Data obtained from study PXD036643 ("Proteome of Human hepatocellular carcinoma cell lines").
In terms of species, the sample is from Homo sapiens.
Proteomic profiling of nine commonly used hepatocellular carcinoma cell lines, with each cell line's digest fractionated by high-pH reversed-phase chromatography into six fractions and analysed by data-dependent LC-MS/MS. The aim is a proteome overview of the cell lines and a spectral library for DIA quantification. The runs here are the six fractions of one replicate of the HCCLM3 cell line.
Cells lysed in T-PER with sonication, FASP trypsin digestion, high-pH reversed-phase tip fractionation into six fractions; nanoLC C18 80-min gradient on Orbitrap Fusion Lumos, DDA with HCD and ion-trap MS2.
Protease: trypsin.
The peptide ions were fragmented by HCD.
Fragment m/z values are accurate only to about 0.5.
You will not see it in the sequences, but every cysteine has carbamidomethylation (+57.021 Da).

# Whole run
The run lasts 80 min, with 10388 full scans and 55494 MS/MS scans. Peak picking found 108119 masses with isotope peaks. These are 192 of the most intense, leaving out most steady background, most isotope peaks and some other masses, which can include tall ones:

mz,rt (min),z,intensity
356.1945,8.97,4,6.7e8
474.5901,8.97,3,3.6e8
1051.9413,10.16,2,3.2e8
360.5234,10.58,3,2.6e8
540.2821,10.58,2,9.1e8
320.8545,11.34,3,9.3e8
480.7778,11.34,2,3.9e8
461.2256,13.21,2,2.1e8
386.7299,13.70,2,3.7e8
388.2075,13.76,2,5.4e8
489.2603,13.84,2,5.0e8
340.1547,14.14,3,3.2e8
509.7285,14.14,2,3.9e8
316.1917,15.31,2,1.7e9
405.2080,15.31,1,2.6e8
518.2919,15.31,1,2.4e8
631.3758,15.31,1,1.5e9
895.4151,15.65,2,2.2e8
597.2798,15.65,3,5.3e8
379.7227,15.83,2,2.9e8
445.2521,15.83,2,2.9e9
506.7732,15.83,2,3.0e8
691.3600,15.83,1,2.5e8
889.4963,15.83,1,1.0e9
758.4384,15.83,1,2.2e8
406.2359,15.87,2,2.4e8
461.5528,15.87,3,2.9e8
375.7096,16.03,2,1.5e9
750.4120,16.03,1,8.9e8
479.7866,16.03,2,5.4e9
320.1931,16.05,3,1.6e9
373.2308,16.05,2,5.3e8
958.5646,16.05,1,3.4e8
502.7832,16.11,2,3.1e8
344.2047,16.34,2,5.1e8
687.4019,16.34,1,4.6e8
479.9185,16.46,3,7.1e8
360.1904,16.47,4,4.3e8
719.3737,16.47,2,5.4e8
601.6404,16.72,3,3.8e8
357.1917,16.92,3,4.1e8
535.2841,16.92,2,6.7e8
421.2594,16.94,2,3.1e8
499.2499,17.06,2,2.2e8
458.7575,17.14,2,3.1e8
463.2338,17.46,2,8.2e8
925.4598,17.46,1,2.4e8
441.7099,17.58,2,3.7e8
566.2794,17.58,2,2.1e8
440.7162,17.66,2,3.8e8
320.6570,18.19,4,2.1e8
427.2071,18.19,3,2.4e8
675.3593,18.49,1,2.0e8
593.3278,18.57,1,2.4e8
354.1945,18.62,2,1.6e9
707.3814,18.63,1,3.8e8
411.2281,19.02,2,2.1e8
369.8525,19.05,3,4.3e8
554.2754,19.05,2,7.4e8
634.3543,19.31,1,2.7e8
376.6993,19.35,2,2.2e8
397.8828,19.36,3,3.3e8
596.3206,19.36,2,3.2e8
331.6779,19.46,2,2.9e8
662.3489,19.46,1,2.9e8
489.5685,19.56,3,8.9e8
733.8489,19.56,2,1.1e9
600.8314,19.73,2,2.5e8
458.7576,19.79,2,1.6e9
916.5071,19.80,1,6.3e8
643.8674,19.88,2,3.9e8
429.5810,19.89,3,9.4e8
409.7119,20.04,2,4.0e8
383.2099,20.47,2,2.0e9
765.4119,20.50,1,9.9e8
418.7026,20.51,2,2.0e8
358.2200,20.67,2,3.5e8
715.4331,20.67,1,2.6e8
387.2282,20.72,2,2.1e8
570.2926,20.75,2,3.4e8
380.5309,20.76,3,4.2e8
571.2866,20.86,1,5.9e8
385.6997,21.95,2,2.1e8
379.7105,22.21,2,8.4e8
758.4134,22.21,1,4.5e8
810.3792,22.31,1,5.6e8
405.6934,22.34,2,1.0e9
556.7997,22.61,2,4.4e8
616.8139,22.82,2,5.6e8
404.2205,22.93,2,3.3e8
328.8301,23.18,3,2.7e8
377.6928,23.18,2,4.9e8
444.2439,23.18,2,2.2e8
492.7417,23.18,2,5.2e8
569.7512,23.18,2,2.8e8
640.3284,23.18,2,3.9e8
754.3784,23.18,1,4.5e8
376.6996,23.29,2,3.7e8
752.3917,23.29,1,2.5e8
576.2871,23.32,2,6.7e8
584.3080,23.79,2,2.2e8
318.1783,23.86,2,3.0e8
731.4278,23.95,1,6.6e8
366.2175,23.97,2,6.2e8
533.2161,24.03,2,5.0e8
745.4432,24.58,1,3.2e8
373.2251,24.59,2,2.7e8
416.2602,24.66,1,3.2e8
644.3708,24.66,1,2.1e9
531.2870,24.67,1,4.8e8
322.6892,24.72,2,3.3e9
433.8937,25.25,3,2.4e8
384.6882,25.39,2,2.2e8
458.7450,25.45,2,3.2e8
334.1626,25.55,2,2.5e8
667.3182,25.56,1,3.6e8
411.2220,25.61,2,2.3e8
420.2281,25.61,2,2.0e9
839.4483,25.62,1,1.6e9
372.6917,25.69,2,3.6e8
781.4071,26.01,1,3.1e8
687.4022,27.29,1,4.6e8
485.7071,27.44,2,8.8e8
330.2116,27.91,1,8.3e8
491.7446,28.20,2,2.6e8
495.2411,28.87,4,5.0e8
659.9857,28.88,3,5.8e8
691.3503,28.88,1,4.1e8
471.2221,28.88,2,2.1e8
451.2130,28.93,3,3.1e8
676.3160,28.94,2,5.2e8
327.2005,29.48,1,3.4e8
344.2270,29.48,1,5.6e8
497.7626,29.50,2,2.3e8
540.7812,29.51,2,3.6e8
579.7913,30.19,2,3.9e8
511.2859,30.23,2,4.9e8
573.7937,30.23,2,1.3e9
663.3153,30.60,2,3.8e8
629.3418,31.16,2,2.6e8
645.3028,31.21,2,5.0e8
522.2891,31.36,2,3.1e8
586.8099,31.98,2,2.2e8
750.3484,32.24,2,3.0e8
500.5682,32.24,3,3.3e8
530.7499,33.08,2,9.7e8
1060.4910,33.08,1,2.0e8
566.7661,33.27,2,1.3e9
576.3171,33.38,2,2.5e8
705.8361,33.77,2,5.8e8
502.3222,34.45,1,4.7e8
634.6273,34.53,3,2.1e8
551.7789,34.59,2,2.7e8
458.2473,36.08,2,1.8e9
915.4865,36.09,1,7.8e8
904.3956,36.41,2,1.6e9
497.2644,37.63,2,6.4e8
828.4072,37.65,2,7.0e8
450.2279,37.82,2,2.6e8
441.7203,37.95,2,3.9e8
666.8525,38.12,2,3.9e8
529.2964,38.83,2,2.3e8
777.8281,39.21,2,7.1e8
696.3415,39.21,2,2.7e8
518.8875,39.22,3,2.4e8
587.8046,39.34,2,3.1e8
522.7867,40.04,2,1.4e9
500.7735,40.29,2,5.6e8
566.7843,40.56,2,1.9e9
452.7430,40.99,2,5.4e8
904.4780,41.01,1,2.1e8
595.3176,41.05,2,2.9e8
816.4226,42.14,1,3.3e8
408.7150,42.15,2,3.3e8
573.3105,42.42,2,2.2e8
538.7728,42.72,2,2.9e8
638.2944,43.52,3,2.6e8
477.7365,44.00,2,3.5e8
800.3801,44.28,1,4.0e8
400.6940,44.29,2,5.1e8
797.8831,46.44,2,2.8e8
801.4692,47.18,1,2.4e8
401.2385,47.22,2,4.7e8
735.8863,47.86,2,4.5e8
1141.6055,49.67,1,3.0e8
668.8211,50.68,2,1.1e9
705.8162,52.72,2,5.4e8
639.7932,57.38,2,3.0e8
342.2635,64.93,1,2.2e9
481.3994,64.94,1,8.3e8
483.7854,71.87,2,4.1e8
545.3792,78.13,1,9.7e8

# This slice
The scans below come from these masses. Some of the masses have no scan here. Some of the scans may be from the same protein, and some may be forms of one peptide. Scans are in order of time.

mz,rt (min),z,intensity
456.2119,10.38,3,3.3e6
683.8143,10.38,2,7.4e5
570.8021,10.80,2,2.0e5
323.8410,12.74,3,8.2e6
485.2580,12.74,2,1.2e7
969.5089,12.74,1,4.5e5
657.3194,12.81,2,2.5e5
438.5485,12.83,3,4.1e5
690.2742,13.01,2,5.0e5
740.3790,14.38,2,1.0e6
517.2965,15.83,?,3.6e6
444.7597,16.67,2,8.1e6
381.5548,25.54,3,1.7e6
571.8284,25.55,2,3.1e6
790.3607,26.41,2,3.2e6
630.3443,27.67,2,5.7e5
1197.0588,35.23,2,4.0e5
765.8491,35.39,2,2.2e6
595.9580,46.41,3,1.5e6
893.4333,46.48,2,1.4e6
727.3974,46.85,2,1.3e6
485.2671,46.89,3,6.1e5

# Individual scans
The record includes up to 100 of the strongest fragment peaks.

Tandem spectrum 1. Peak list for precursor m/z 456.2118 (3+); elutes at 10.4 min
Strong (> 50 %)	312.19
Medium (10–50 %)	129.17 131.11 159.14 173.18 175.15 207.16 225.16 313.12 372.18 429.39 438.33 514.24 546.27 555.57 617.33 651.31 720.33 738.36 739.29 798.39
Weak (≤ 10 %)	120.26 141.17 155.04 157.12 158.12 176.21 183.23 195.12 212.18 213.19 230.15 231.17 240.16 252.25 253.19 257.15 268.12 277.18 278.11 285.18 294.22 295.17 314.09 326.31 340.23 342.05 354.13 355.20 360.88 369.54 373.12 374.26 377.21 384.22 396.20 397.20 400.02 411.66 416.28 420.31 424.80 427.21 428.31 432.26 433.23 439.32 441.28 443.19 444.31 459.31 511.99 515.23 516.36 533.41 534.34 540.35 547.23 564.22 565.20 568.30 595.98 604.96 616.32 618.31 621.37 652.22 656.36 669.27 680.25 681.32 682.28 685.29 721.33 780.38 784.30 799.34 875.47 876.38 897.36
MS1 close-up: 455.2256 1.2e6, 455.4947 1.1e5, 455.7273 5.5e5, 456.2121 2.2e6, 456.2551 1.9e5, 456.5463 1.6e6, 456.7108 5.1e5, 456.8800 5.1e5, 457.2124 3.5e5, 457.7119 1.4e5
First choice: GTVSFHSHSDHR
Match probability: 0.99
From: Cold shock domain-containing protein E1 (CSDE1, O75534)
Peaks accounted for:
  312.19 y2
  738.36 y6
  175.15 y1
  438.33 y7++
  555.57 y9++
  651.31 y5
  429.39 y7-H2O++
  131.11 a2
  159.14 b2
  173.18 b4++
  546.27 y9-H2O++
  739.29 y6 13C
  720.33 y6-H2O
  514.24 y4
  875.47 y7
  285.18 b8+++
  240.16 b3-H2O
  652.22 y5 13C
  230.15 a3
  294.22 y2-H2O
  515.23 y4 13C
  876.38 y7 13C

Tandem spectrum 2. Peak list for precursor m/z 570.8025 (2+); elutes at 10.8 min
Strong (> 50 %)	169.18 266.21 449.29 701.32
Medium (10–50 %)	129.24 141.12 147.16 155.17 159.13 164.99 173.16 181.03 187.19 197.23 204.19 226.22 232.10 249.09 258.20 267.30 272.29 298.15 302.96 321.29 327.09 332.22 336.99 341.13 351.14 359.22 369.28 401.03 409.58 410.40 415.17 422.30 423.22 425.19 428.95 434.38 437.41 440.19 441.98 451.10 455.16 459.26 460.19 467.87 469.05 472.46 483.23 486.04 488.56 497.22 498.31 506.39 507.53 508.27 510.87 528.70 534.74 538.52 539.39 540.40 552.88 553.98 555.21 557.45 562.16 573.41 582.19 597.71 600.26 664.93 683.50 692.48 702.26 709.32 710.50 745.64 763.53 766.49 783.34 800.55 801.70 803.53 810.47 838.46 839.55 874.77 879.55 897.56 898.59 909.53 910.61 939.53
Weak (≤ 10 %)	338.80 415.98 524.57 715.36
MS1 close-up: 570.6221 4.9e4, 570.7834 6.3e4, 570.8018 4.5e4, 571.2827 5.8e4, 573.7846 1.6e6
First choice: ATAPVTGTTGHK
Match probability: 0.99
From: Retinoblastoma-like protein 1 (RBL1, P28749)
Peaks accounted for:
  701.32 y7
  266.21 y2-H2O
  449.29 y9++
  155.17 b2-H2O
  897.56 y9
  800.55 y8
  147.16 y1
  600.26 y6
  226.22 b3-H2O
  702.26 y7 13C
  898.59 y9 13C
  422.30 b5-H2O
  440.19 b5
  839.55 b10-H2O
  173.16 b2
  801.70 y8 13C
  341.13 b4 or y3

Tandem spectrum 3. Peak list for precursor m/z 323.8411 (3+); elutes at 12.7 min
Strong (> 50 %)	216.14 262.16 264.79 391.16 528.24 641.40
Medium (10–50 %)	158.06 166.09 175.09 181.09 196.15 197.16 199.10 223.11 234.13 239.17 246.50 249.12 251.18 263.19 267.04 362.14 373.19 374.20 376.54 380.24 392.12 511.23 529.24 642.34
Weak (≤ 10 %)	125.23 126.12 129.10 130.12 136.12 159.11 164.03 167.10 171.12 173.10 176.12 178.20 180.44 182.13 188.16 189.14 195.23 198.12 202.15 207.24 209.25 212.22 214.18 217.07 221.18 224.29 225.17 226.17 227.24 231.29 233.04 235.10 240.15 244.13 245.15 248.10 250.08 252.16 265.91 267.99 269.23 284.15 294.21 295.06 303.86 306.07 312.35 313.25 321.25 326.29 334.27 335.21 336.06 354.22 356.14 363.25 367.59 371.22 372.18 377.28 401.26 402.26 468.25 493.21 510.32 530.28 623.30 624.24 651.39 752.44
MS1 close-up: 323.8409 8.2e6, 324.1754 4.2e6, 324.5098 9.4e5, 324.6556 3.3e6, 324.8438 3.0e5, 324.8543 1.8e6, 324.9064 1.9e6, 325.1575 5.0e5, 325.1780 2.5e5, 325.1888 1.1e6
First choice: LSQLHESR
Match probability: 0.98
From: Epidermal growth factor receptor substrate 15-like 1 (EPS15L1, Q9UBC2)
Peaks accounted for:
  262.16 y2
  264.79 y4++
  528.24 y4
  391.16 y3
  641.40 y5
  175.09 y1
  529.24 y4 13C
  373.19 y3-H2O
  642.34 y5 13C
  158.06 y1-NH3
  511.23 y4-NH3
  196.15 y3++
  392.12 y3 13C
  173.10 a2
  245.15 y2-NH3
  244.13 y2-H2O

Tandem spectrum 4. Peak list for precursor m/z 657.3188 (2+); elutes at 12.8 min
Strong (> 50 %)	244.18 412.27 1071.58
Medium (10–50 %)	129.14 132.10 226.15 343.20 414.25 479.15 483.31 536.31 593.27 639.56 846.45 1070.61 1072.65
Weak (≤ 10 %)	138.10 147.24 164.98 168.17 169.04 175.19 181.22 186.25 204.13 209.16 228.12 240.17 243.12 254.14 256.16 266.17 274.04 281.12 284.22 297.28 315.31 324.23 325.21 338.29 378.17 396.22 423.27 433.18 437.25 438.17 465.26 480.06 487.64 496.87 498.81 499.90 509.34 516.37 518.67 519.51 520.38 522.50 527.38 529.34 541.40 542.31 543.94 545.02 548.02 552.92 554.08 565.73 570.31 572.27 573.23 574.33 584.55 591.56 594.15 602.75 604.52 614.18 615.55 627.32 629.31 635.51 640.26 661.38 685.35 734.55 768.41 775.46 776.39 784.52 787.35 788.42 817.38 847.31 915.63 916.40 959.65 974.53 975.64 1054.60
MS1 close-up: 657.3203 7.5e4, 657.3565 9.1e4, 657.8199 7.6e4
First choice: NQPQANSHVYR
Match probability: 0.99
From: Retinoblastoma-like protein 1 (RBL1, P28749)
Peaks accounted for:
  1071.58 y9
  226.15 b2-NH3
  1072.65 y9 13C
  536.31 y9++
  846.45 y7
  591.56 y10-H2O++
  974.53 y8
  574.33 y4
  175.19 y1
  243.12 b2
  847.31 y7 13C
  338.29 y2
  775.46 y6
  1054.60 y9-NH3
  437.25 y3
  975.64 y8 13C
  661.38 y5

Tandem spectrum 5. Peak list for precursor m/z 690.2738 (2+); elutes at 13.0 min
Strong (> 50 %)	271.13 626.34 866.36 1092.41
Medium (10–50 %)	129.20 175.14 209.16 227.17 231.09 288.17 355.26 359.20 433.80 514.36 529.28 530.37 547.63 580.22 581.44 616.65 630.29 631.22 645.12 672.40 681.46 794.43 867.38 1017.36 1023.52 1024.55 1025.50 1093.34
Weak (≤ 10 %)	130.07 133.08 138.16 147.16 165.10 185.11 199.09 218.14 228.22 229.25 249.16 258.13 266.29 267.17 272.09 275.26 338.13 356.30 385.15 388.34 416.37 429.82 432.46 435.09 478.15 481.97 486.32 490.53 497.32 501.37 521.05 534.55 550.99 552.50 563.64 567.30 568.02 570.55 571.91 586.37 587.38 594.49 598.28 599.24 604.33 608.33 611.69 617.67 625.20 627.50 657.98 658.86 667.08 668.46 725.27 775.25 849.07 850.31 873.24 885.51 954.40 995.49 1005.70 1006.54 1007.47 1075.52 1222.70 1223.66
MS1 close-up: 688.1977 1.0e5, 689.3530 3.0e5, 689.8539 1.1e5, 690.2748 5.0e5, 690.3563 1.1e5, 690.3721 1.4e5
First choice: MRPEPGGCCCR
Match probability: 0.99
From: Serine palmitoyltransferase 2 (SPTLC2, O15270)
Peaks accounted for:
  866.36 y7
  271.13 b2-NH3
  1092.41 y9
  288.17 b2
  433.80 y7++
  1093.34 y9 13C
  514.36 b4
  681.46 precursor-H2O++
  175.14 y1
  885.51 b8
  486.32 a4
  497.32 b4-NH3
  995.49 y8
  478.15 y3-NH3
  725.27 b7
  668.46 b6

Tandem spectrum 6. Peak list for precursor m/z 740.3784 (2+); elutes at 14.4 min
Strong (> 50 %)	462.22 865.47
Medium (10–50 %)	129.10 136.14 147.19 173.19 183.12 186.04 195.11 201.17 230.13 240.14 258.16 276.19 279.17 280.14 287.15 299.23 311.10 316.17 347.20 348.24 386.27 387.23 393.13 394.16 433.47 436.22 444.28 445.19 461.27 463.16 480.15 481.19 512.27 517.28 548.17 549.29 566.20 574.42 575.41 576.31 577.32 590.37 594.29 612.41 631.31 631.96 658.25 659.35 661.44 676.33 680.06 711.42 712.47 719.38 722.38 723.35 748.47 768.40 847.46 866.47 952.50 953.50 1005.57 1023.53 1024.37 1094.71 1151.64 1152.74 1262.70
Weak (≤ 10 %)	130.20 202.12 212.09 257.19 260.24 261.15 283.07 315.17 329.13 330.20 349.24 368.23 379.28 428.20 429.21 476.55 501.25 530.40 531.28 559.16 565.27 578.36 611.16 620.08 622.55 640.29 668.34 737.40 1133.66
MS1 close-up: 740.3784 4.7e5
First choice: VTQGAASPGHGIQEK
Match probability: 0.99
From: Sp110 nuclear body protein (SP110, Q9HB58)
Peaks accounted for:
  865.47 y8
  1151.64 y12
  952.50 y9
  574.42 y5
  1023.53 y10
  866.47 y8 13C
  147.19 y1
  129.10 y1-H2O
  183.12 b2-H2O
  386.27 b4
  711.42 y6
  768.40 y7
  847.46 y8-H2O
  576.31 y12++
  1152.74 y12 13C
  1094.71 y11
  433.47 y8++
  173.19 a2
  1024.37 y10 13C
  258.16 y2-H2O
  201.17 b2
  512.27 y10++
  517.28 y4
  575.41 y5 13C
  1005.57 y10-H2O
  1262.70 y13-NH3
  953.50 y9 13C
  276.19 y2
  1133.66 y12-H2O
  329.13 b3
  368.23 b4-H2O

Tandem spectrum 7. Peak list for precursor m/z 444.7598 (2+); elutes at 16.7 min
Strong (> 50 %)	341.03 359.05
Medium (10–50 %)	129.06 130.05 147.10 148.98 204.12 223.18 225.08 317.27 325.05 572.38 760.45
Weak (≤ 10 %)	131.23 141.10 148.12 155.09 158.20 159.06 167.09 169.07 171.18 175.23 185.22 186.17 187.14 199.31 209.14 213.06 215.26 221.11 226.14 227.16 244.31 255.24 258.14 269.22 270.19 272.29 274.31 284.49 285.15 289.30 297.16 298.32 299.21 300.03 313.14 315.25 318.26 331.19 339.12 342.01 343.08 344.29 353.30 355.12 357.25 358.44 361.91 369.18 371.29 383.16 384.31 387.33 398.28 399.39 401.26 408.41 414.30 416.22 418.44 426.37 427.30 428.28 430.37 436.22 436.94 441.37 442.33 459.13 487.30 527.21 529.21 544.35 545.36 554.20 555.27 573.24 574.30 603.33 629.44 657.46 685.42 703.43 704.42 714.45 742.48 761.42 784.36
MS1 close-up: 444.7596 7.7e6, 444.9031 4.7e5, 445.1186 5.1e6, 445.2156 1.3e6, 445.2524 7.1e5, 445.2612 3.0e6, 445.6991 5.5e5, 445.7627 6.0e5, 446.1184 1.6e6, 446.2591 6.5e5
First choice: KGESGILGK
Match probability: 0.99
From: U4/U6 small nuclear ribonucleoprotein Prp4 (PRPF4, O43172)
Peaks accounted for:
  129.06 y1-H2O
  204.12 y2
  760.45 y8
  317.27 y3
  147.10 y1
  572.38 b6
  186.17 b2
  761.42 y8 13C
  297.16 b3-H2O
  158.20 a2
  703.43 y7
  169.07 b2-NH3
  555.27 b6-NH3
  299.21 y3-H2O
  573.24 b6 13C
  430.37 y4
  315.25 b3
  704.42 y7 13C

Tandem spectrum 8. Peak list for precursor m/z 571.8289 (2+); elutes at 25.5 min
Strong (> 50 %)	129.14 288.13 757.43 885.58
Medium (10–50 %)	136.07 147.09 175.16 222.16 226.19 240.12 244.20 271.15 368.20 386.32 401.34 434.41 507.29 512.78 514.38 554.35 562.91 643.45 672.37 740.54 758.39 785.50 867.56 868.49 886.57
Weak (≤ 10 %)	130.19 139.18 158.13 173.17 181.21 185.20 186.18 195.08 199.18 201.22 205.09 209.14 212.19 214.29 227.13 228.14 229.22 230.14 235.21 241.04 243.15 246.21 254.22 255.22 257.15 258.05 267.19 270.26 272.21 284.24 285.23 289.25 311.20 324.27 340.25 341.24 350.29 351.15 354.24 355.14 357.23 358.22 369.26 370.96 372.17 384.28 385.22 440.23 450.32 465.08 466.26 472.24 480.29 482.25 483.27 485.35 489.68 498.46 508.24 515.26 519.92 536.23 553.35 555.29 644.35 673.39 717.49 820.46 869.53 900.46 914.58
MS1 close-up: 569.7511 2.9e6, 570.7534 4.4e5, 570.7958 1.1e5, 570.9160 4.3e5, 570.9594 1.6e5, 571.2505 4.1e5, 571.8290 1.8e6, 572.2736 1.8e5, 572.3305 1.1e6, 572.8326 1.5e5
First choice: EKQNEIILR
Match probability: 0.99
From: Schlafen family member 5 (SLFN5, Q08AF3)
Peaks accounted for:
  885.58 y7
  757.43 y6
  288.13 y2
  507.29 y8++
  240.12 b2-H2O
  175.16 y1
  514.38 y4
  868.49 y7-NH3
  401.34 y3
  643.45 y5
  886.57 y7 13C
  758.39 y6 13C
  562.91 precursor-H2O++
  867.56 y7-H2O
  740.54 y6-NH3
  386.32 b3
  434.41 y7-H2O++
  271.15 y2-NH3
  368.20 b3-H2O
  358.22 a3
  258.05 b2 or y4++
  515.26 y4 13C
  158.13 y1-NH3
  384.28 y3-NH3
  482.25 b4-H2O
  644.35 y5 13C
  869.53 y7-NH3 13C
  270.26 y2-H2O

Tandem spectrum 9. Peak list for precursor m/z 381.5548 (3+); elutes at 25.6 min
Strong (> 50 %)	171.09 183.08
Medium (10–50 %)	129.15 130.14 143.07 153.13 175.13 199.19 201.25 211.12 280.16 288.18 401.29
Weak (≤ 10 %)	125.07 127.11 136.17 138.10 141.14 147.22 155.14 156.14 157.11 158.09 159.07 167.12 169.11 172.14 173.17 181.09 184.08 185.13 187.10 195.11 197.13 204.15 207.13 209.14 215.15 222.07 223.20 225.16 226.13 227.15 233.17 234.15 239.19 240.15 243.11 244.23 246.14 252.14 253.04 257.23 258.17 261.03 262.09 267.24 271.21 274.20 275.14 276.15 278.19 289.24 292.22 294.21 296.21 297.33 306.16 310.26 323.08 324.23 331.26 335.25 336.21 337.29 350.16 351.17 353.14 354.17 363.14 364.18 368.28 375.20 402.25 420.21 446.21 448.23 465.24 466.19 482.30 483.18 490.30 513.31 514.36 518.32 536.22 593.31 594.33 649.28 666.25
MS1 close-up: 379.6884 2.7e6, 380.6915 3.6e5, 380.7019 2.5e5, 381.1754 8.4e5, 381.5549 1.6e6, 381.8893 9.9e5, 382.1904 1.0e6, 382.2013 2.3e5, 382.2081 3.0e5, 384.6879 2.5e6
Same neutral mass as scan 8, at another charge and at about the same time. Shared peaks include that scan's y1, y2, y3 and y4.
First choice: EKQNEIILR
Match probability: 0.90
From: Schlafen family member 5 (SLFN5, Q08AF3)
Peaks accounted for:
  401.29 y3
  175.13 y1
  288.18 y2
  201.25 y3++
  240.15 b2-H2O
  514.36 y4
  271.21 y2-NH3
  402.25 y3 13C

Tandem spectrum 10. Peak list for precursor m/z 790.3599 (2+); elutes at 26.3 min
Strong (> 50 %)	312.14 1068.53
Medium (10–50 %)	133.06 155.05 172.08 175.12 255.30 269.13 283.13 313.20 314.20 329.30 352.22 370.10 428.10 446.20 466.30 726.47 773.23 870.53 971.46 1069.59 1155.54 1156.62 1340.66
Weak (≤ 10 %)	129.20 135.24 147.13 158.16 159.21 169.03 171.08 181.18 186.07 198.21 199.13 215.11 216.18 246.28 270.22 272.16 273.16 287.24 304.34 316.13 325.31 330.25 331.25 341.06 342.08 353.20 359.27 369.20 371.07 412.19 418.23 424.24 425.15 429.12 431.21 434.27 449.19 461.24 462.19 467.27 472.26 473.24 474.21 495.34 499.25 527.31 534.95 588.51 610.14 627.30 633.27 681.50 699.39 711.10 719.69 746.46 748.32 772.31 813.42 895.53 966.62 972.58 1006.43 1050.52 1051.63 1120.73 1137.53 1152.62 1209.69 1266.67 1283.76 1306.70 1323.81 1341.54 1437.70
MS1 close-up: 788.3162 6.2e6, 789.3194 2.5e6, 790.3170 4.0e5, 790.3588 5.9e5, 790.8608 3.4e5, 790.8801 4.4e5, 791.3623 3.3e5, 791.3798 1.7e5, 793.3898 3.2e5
First choice: AAPGQSPTGSVCYER
Match probability: 0.99
From: Cold shock domain-containing protein E1 (CSDE1, O75534)
Peaks accounted for:
  1068.53 y9
  1155.54 y10
  175.12 y1
  1069.59 y9 13C
  1340.66 y12
  870.53 y7
  726.47 y5
  971.46 y8
  1156.62 y10 13C
  269.13 a4
  467.27 y3
  627.30 y4
  813.42 y6
  1341.54 y12 13C
  1137.53 y10-H2O
  158.16 y1-NH3
  287.24 y2-NH3
  1437.70 y13
  304.34 y2
  1283.76 y11
  495.34 b6-NH3
  1050.52 y9-H2O
  1266.67 y11-NH3
  449.19 y3-H2O
  972.58 y8 13C

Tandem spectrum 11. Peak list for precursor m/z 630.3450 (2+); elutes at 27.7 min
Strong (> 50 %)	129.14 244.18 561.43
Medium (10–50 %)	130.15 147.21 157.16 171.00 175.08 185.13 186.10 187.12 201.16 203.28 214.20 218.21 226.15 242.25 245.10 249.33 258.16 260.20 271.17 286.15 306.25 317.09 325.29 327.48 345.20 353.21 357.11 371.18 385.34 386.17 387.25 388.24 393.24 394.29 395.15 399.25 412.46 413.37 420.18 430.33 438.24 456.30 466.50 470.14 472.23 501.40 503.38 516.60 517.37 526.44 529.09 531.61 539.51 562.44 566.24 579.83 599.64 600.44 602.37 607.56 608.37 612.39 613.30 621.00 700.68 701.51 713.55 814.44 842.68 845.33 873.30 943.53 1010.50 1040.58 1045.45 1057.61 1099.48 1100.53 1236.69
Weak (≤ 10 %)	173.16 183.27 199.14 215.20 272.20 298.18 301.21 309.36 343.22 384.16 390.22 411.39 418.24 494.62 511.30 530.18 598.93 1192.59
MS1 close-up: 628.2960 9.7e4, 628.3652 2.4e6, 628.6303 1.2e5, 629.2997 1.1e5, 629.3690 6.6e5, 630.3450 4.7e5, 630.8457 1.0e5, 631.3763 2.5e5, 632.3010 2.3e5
First choice: TTNTELKDLPK
Match probability: 0.99
From: Twinfilin-1 (TWF1, Q12792)
Peaks accounted for:
  244.18 y2
  129.14 y1-H2O
  175.08 a2
  147.21 y1
  472.23 y4
  226.15 y2-H2O
  317.09 b3
  1057.61 y9
  943.53 y8
  713.55 y6
  185.13 b2-H2O
  600.44 y5
  418.24 b4
  390.22 a4

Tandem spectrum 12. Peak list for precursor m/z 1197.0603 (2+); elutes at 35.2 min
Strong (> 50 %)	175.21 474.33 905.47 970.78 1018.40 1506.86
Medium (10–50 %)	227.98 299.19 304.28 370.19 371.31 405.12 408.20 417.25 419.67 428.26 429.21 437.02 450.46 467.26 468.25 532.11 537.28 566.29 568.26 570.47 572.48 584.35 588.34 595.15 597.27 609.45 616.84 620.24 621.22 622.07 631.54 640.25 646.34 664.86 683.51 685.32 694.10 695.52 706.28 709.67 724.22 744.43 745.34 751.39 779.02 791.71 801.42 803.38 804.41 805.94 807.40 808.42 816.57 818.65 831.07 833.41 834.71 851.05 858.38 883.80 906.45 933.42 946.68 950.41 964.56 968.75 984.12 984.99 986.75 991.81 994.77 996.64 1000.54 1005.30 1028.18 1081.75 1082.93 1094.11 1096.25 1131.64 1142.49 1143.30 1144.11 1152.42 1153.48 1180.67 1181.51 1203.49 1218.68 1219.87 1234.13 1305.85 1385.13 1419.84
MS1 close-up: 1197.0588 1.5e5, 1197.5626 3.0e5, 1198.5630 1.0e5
First choice: STPANSNTNSNSSLITSQDAVER
Match probability: 0.99
From: Protein strawberry notch homolog 1 (SBNO1, A3KN83)
Peaks accounted for:
  905.47 y8
  474.33 y4
  175.21 y1
  1506.86 y14
  1218.68 y11
  1305.85 y12
  1219.87 y11 13C
  804.41 y7
  1131.64 y10
  304.28 y2
  1419.84 y13
  1000.54 y9-H2O
  906.45 y8 13C

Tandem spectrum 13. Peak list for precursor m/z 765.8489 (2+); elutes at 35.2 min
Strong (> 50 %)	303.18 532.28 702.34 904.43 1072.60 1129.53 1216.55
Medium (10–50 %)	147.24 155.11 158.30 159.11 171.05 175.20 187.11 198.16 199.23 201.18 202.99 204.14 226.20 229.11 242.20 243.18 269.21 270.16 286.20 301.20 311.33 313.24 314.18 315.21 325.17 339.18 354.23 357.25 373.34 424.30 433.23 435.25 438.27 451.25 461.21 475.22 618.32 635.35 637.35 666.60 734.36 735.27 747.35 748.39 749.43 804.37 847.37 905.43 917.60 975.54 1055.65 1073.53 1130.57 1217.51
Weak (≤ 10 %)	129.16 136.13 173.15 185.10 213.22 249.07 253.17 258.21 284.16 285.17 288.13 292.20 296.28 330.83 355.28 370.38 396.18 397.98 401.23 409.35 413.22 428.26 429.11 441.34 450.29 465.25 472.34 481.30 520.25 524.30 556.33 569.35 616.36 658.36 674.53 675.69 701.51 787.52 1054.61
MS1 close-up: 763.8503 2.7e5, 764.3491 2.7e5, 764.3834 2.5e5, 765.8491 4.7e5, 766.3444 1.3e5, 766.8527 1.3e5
First choice: DAQSGPAGLVCGDQR
Match probability: 0.99
From: DNA-directed RNA polymerase III subunit RPC5 (POLR3E, Q9NVU0)
Peaks accounted for:
  303.18 y2
  1072.60 y10
  904.43 y8
  1216.55 y12
  1129.53 y11
  635.35 y5
  734.36 y6
  159.11 a2
  175.20 y1
  187.11 b2
  847.37 y7
  975.54 y9
  475.22 y4
  1217.51 y12 13C
  905.43 y8 13C
  315.21 b3
  286.20 y2-NH3
  1130.57 y11 13C
  1073.53 y10 13C
  735.27 y6 13C
  424.30 y7++
  285.17 y2-H2O
  556.33 b6
  401.23 y3-NH3

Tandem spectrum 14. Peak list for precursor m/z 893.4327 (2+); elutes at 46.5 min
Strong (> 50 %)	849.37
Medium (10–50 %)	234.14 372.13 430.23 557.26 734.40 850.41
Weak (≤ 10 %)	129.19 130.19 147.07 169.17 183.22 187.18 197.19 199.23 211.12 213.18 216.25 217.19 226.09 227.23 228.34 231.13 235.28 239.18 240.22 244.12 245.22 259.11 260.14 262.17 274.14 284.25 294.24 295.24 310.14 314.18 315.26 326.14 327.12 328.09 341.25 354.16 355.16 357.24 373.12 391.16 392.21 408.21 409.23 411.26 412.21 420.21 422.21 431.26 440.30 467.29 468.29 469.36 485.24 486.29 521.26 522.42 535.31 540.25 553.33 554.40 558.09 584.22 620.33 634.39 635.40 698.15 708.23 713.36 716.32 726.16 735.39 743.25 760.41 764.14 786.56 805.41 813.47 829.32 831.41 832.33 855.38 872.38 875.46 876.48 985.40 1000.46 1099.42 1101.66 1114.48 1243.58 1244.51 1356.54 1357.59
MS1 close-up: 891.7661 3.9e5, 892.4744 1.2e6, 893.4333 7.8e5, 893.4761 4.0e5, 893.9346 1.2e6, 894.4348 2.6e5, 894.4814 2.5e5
First choice: KQDPDTWENELPVSK
Match probability: 0.90
From: Ubiquitin carboxyl-terminal hydrolase 13 (USP13, Q92995)
Peaks accounted for:
  430.23 y4
  234.14 y2
  372.13 b3
  129.19 y1-H2O
  354.16 b3-H2O
  147.07 y1
  431.26 y4 13C
  240.22 b2-NH3
  1243.58 b10
  1356.54 b11
  217.19 y2-NH3
  1357.59 b11 13C
  1244.51 b10 13C

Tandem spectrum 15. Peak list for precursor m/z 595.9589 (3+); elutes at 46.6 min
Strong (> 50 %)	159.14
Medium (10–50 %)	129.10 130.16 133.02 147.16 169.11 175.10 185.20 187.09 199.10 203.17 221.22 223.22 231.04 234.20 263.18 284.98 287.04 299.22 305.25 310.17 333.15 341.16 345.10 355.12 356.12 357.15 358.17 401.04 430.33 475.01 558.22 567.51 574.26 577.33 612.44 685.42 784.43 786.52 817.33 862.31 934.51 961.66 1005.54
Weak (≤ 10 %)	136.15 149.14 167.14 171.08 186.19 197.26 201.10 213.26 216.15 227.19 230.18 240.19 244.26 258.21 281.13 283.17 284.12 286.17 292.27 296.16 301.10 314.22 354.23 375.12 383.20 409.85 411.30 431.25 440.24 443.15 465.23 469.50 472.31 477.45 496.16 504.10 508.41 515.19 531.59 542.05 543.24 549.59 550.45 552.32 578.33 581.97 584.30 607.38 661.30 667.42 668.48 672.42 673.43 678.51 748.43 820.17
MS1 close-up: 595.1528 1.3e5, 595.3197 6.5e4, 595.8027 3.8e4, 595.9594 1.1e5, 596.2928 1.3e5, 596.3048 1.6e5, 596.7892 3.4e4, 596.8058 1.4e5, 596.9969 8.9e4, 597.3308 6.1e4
Same neutral mass as scan 14, at another charge and at about the same time. The peaks in common include that scan's y1, y2 and y4.
First choice: KQDPDTWENELPVSK
Match probability: 0.99
From: Ubiquitin carboxyl-terminal hydrolase 13 (USP13, Q92995)
Peaks accounted for:
  159.14 imm(W)
  430.33 y4
  355.12 b3-NH3
  130.16 y1-NH3
  187.09 b3++
  129.10 y1-H2O or b2++
  234.20 y2
  685.42 b6
  333.15 y3
  147.16 y1
  786.52 y7
  672.42 y6
  584.30 b5
  354.23 b3-H2O
  240.19 b2-NH3
  667.42 b6-H2O
  431.25 y4 13C

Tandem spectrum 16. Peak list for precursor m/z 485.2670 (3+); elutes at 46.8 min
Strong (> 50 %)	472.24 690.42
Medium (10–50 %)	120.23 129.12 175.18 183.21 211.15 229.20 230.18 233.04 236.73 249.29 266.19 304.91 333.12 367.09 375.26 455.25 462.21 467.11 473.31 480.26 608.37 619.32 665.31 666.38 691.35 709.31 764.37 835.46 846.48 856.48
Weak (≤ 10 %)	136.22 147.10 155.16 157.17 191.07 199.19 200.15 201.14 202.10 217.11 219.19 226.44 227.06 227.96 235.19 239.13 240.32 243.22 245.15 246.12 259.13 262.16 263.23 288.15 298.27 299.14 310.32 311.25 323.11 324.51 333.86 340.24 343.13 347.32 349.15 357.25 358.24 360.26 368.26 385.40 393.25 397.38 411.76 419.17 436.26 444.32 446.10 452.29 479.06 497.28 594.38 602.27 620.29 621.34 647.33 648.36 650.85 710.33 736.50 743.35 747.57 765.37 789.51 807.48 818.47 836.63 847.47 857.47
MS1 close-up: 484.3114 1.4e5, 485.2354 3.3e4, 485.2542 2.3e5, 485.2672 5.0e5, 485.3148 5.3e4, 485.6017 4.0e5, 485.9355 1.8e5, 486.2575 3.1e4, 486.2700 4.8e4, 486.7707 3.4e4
First choice: HQTLQGVAFPISR
Match probability: 0.99
From: Twinfilin-1 (TWF1, Q12792)
Peaks accounted for:
  472.24 y4
  690.42 y6
  665.31 b6
  236.73 y4++
  619.32 y5
  480.26 b4
  266.19 b2
  304.91 b5++
  367.09 b3
  691.35 y6 13C
  455.25 y4-NH3
  473.31 y4 13C
  375.26 y3
  175.18 y1
  764.37 b7
  846.48 y8
  608.37 b5
  835.46 b8
  666.38 b6 13C
  462.21 b4-H2O
  333.12 b6++
  245.15 y2-NH3
  262.16 y2
  620.29 y5 13C
  765.37 b7 13C
  349.15 b3-H2O
  836.63 b8 13C
  789.51 y7
  357.25 y3-H2O
  847.47 y8 13C

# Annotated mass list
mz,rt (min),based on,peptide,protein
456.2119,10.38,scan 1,GTVSFHSHSDHR,CSDE1
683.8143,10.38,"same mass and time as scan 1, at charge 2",GTVSFHSHSDHR,CSDE1
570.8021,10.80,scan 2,ATAPVTGTTGHK,RBL1
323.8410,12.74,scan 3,LSQLHESR,EPS15L1
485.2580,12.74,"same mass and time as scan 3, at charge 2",LSQLHESR,EPS15L1
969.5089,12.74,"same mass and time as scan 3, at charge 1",LSQLHESR,EPS15L1
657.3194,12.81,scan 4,NQPQANSHVYR,RBL1
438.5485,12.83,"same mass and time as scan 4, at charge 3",NQPQANSHVYR,RBL1
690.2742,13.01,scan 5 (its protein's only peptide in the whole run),MRPEPGGCCCR,SPTLC2 (rests on one peptide)
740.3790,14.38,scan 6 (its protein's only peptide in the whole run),VTQGAASPGHGIQEK,SP110 (rests on one peptide)
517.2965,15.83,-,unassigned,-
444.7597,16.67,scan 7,KGESGILGK,PRPF4
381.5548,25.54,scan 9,EKQNEIILR,SLFN5
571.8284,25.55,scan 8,EKQNEIILR,SLFN5
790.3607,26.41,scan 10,AAPGQSPTGSVCYER,CSDE1
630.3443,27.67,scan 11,TTNTELKDLPK,TWF1
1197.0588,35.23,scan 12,STPANSNTNSNSSLITSQDAVER,SBNO1
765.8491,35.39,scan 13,DAQSGPAGLVCGDQR,POLR3E
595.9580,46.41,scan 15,KQDPDTWENELPVSK,USP13
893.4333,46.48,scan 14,KQDPDTWENELPVSK,USP13
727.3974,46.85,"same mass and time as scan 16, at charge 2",HQTLQGVAFPISR,TWF1
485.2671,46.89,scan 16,HQTLQGVAFPISR,TWF1

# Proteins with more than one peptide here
- Scans 1 and 10: 2 peptides of Cold shock domain-containing protein E1 (CSDE1, O75534). These scans cover residues 118-132 and 416-427 of its 798 residues.
- Scans 2 and 4: 2 peptides of Retinoblastoma-like protein 1 (RBL1, P28749). These scans cover residues 706-717 and 870-880 of its 1068 residues.
- Scans 11 and 16: 2 peptides of Twinfilin-1 (TWF1, Q12792). These scans cover residues 172-184 and 217-227 of its 350 residues.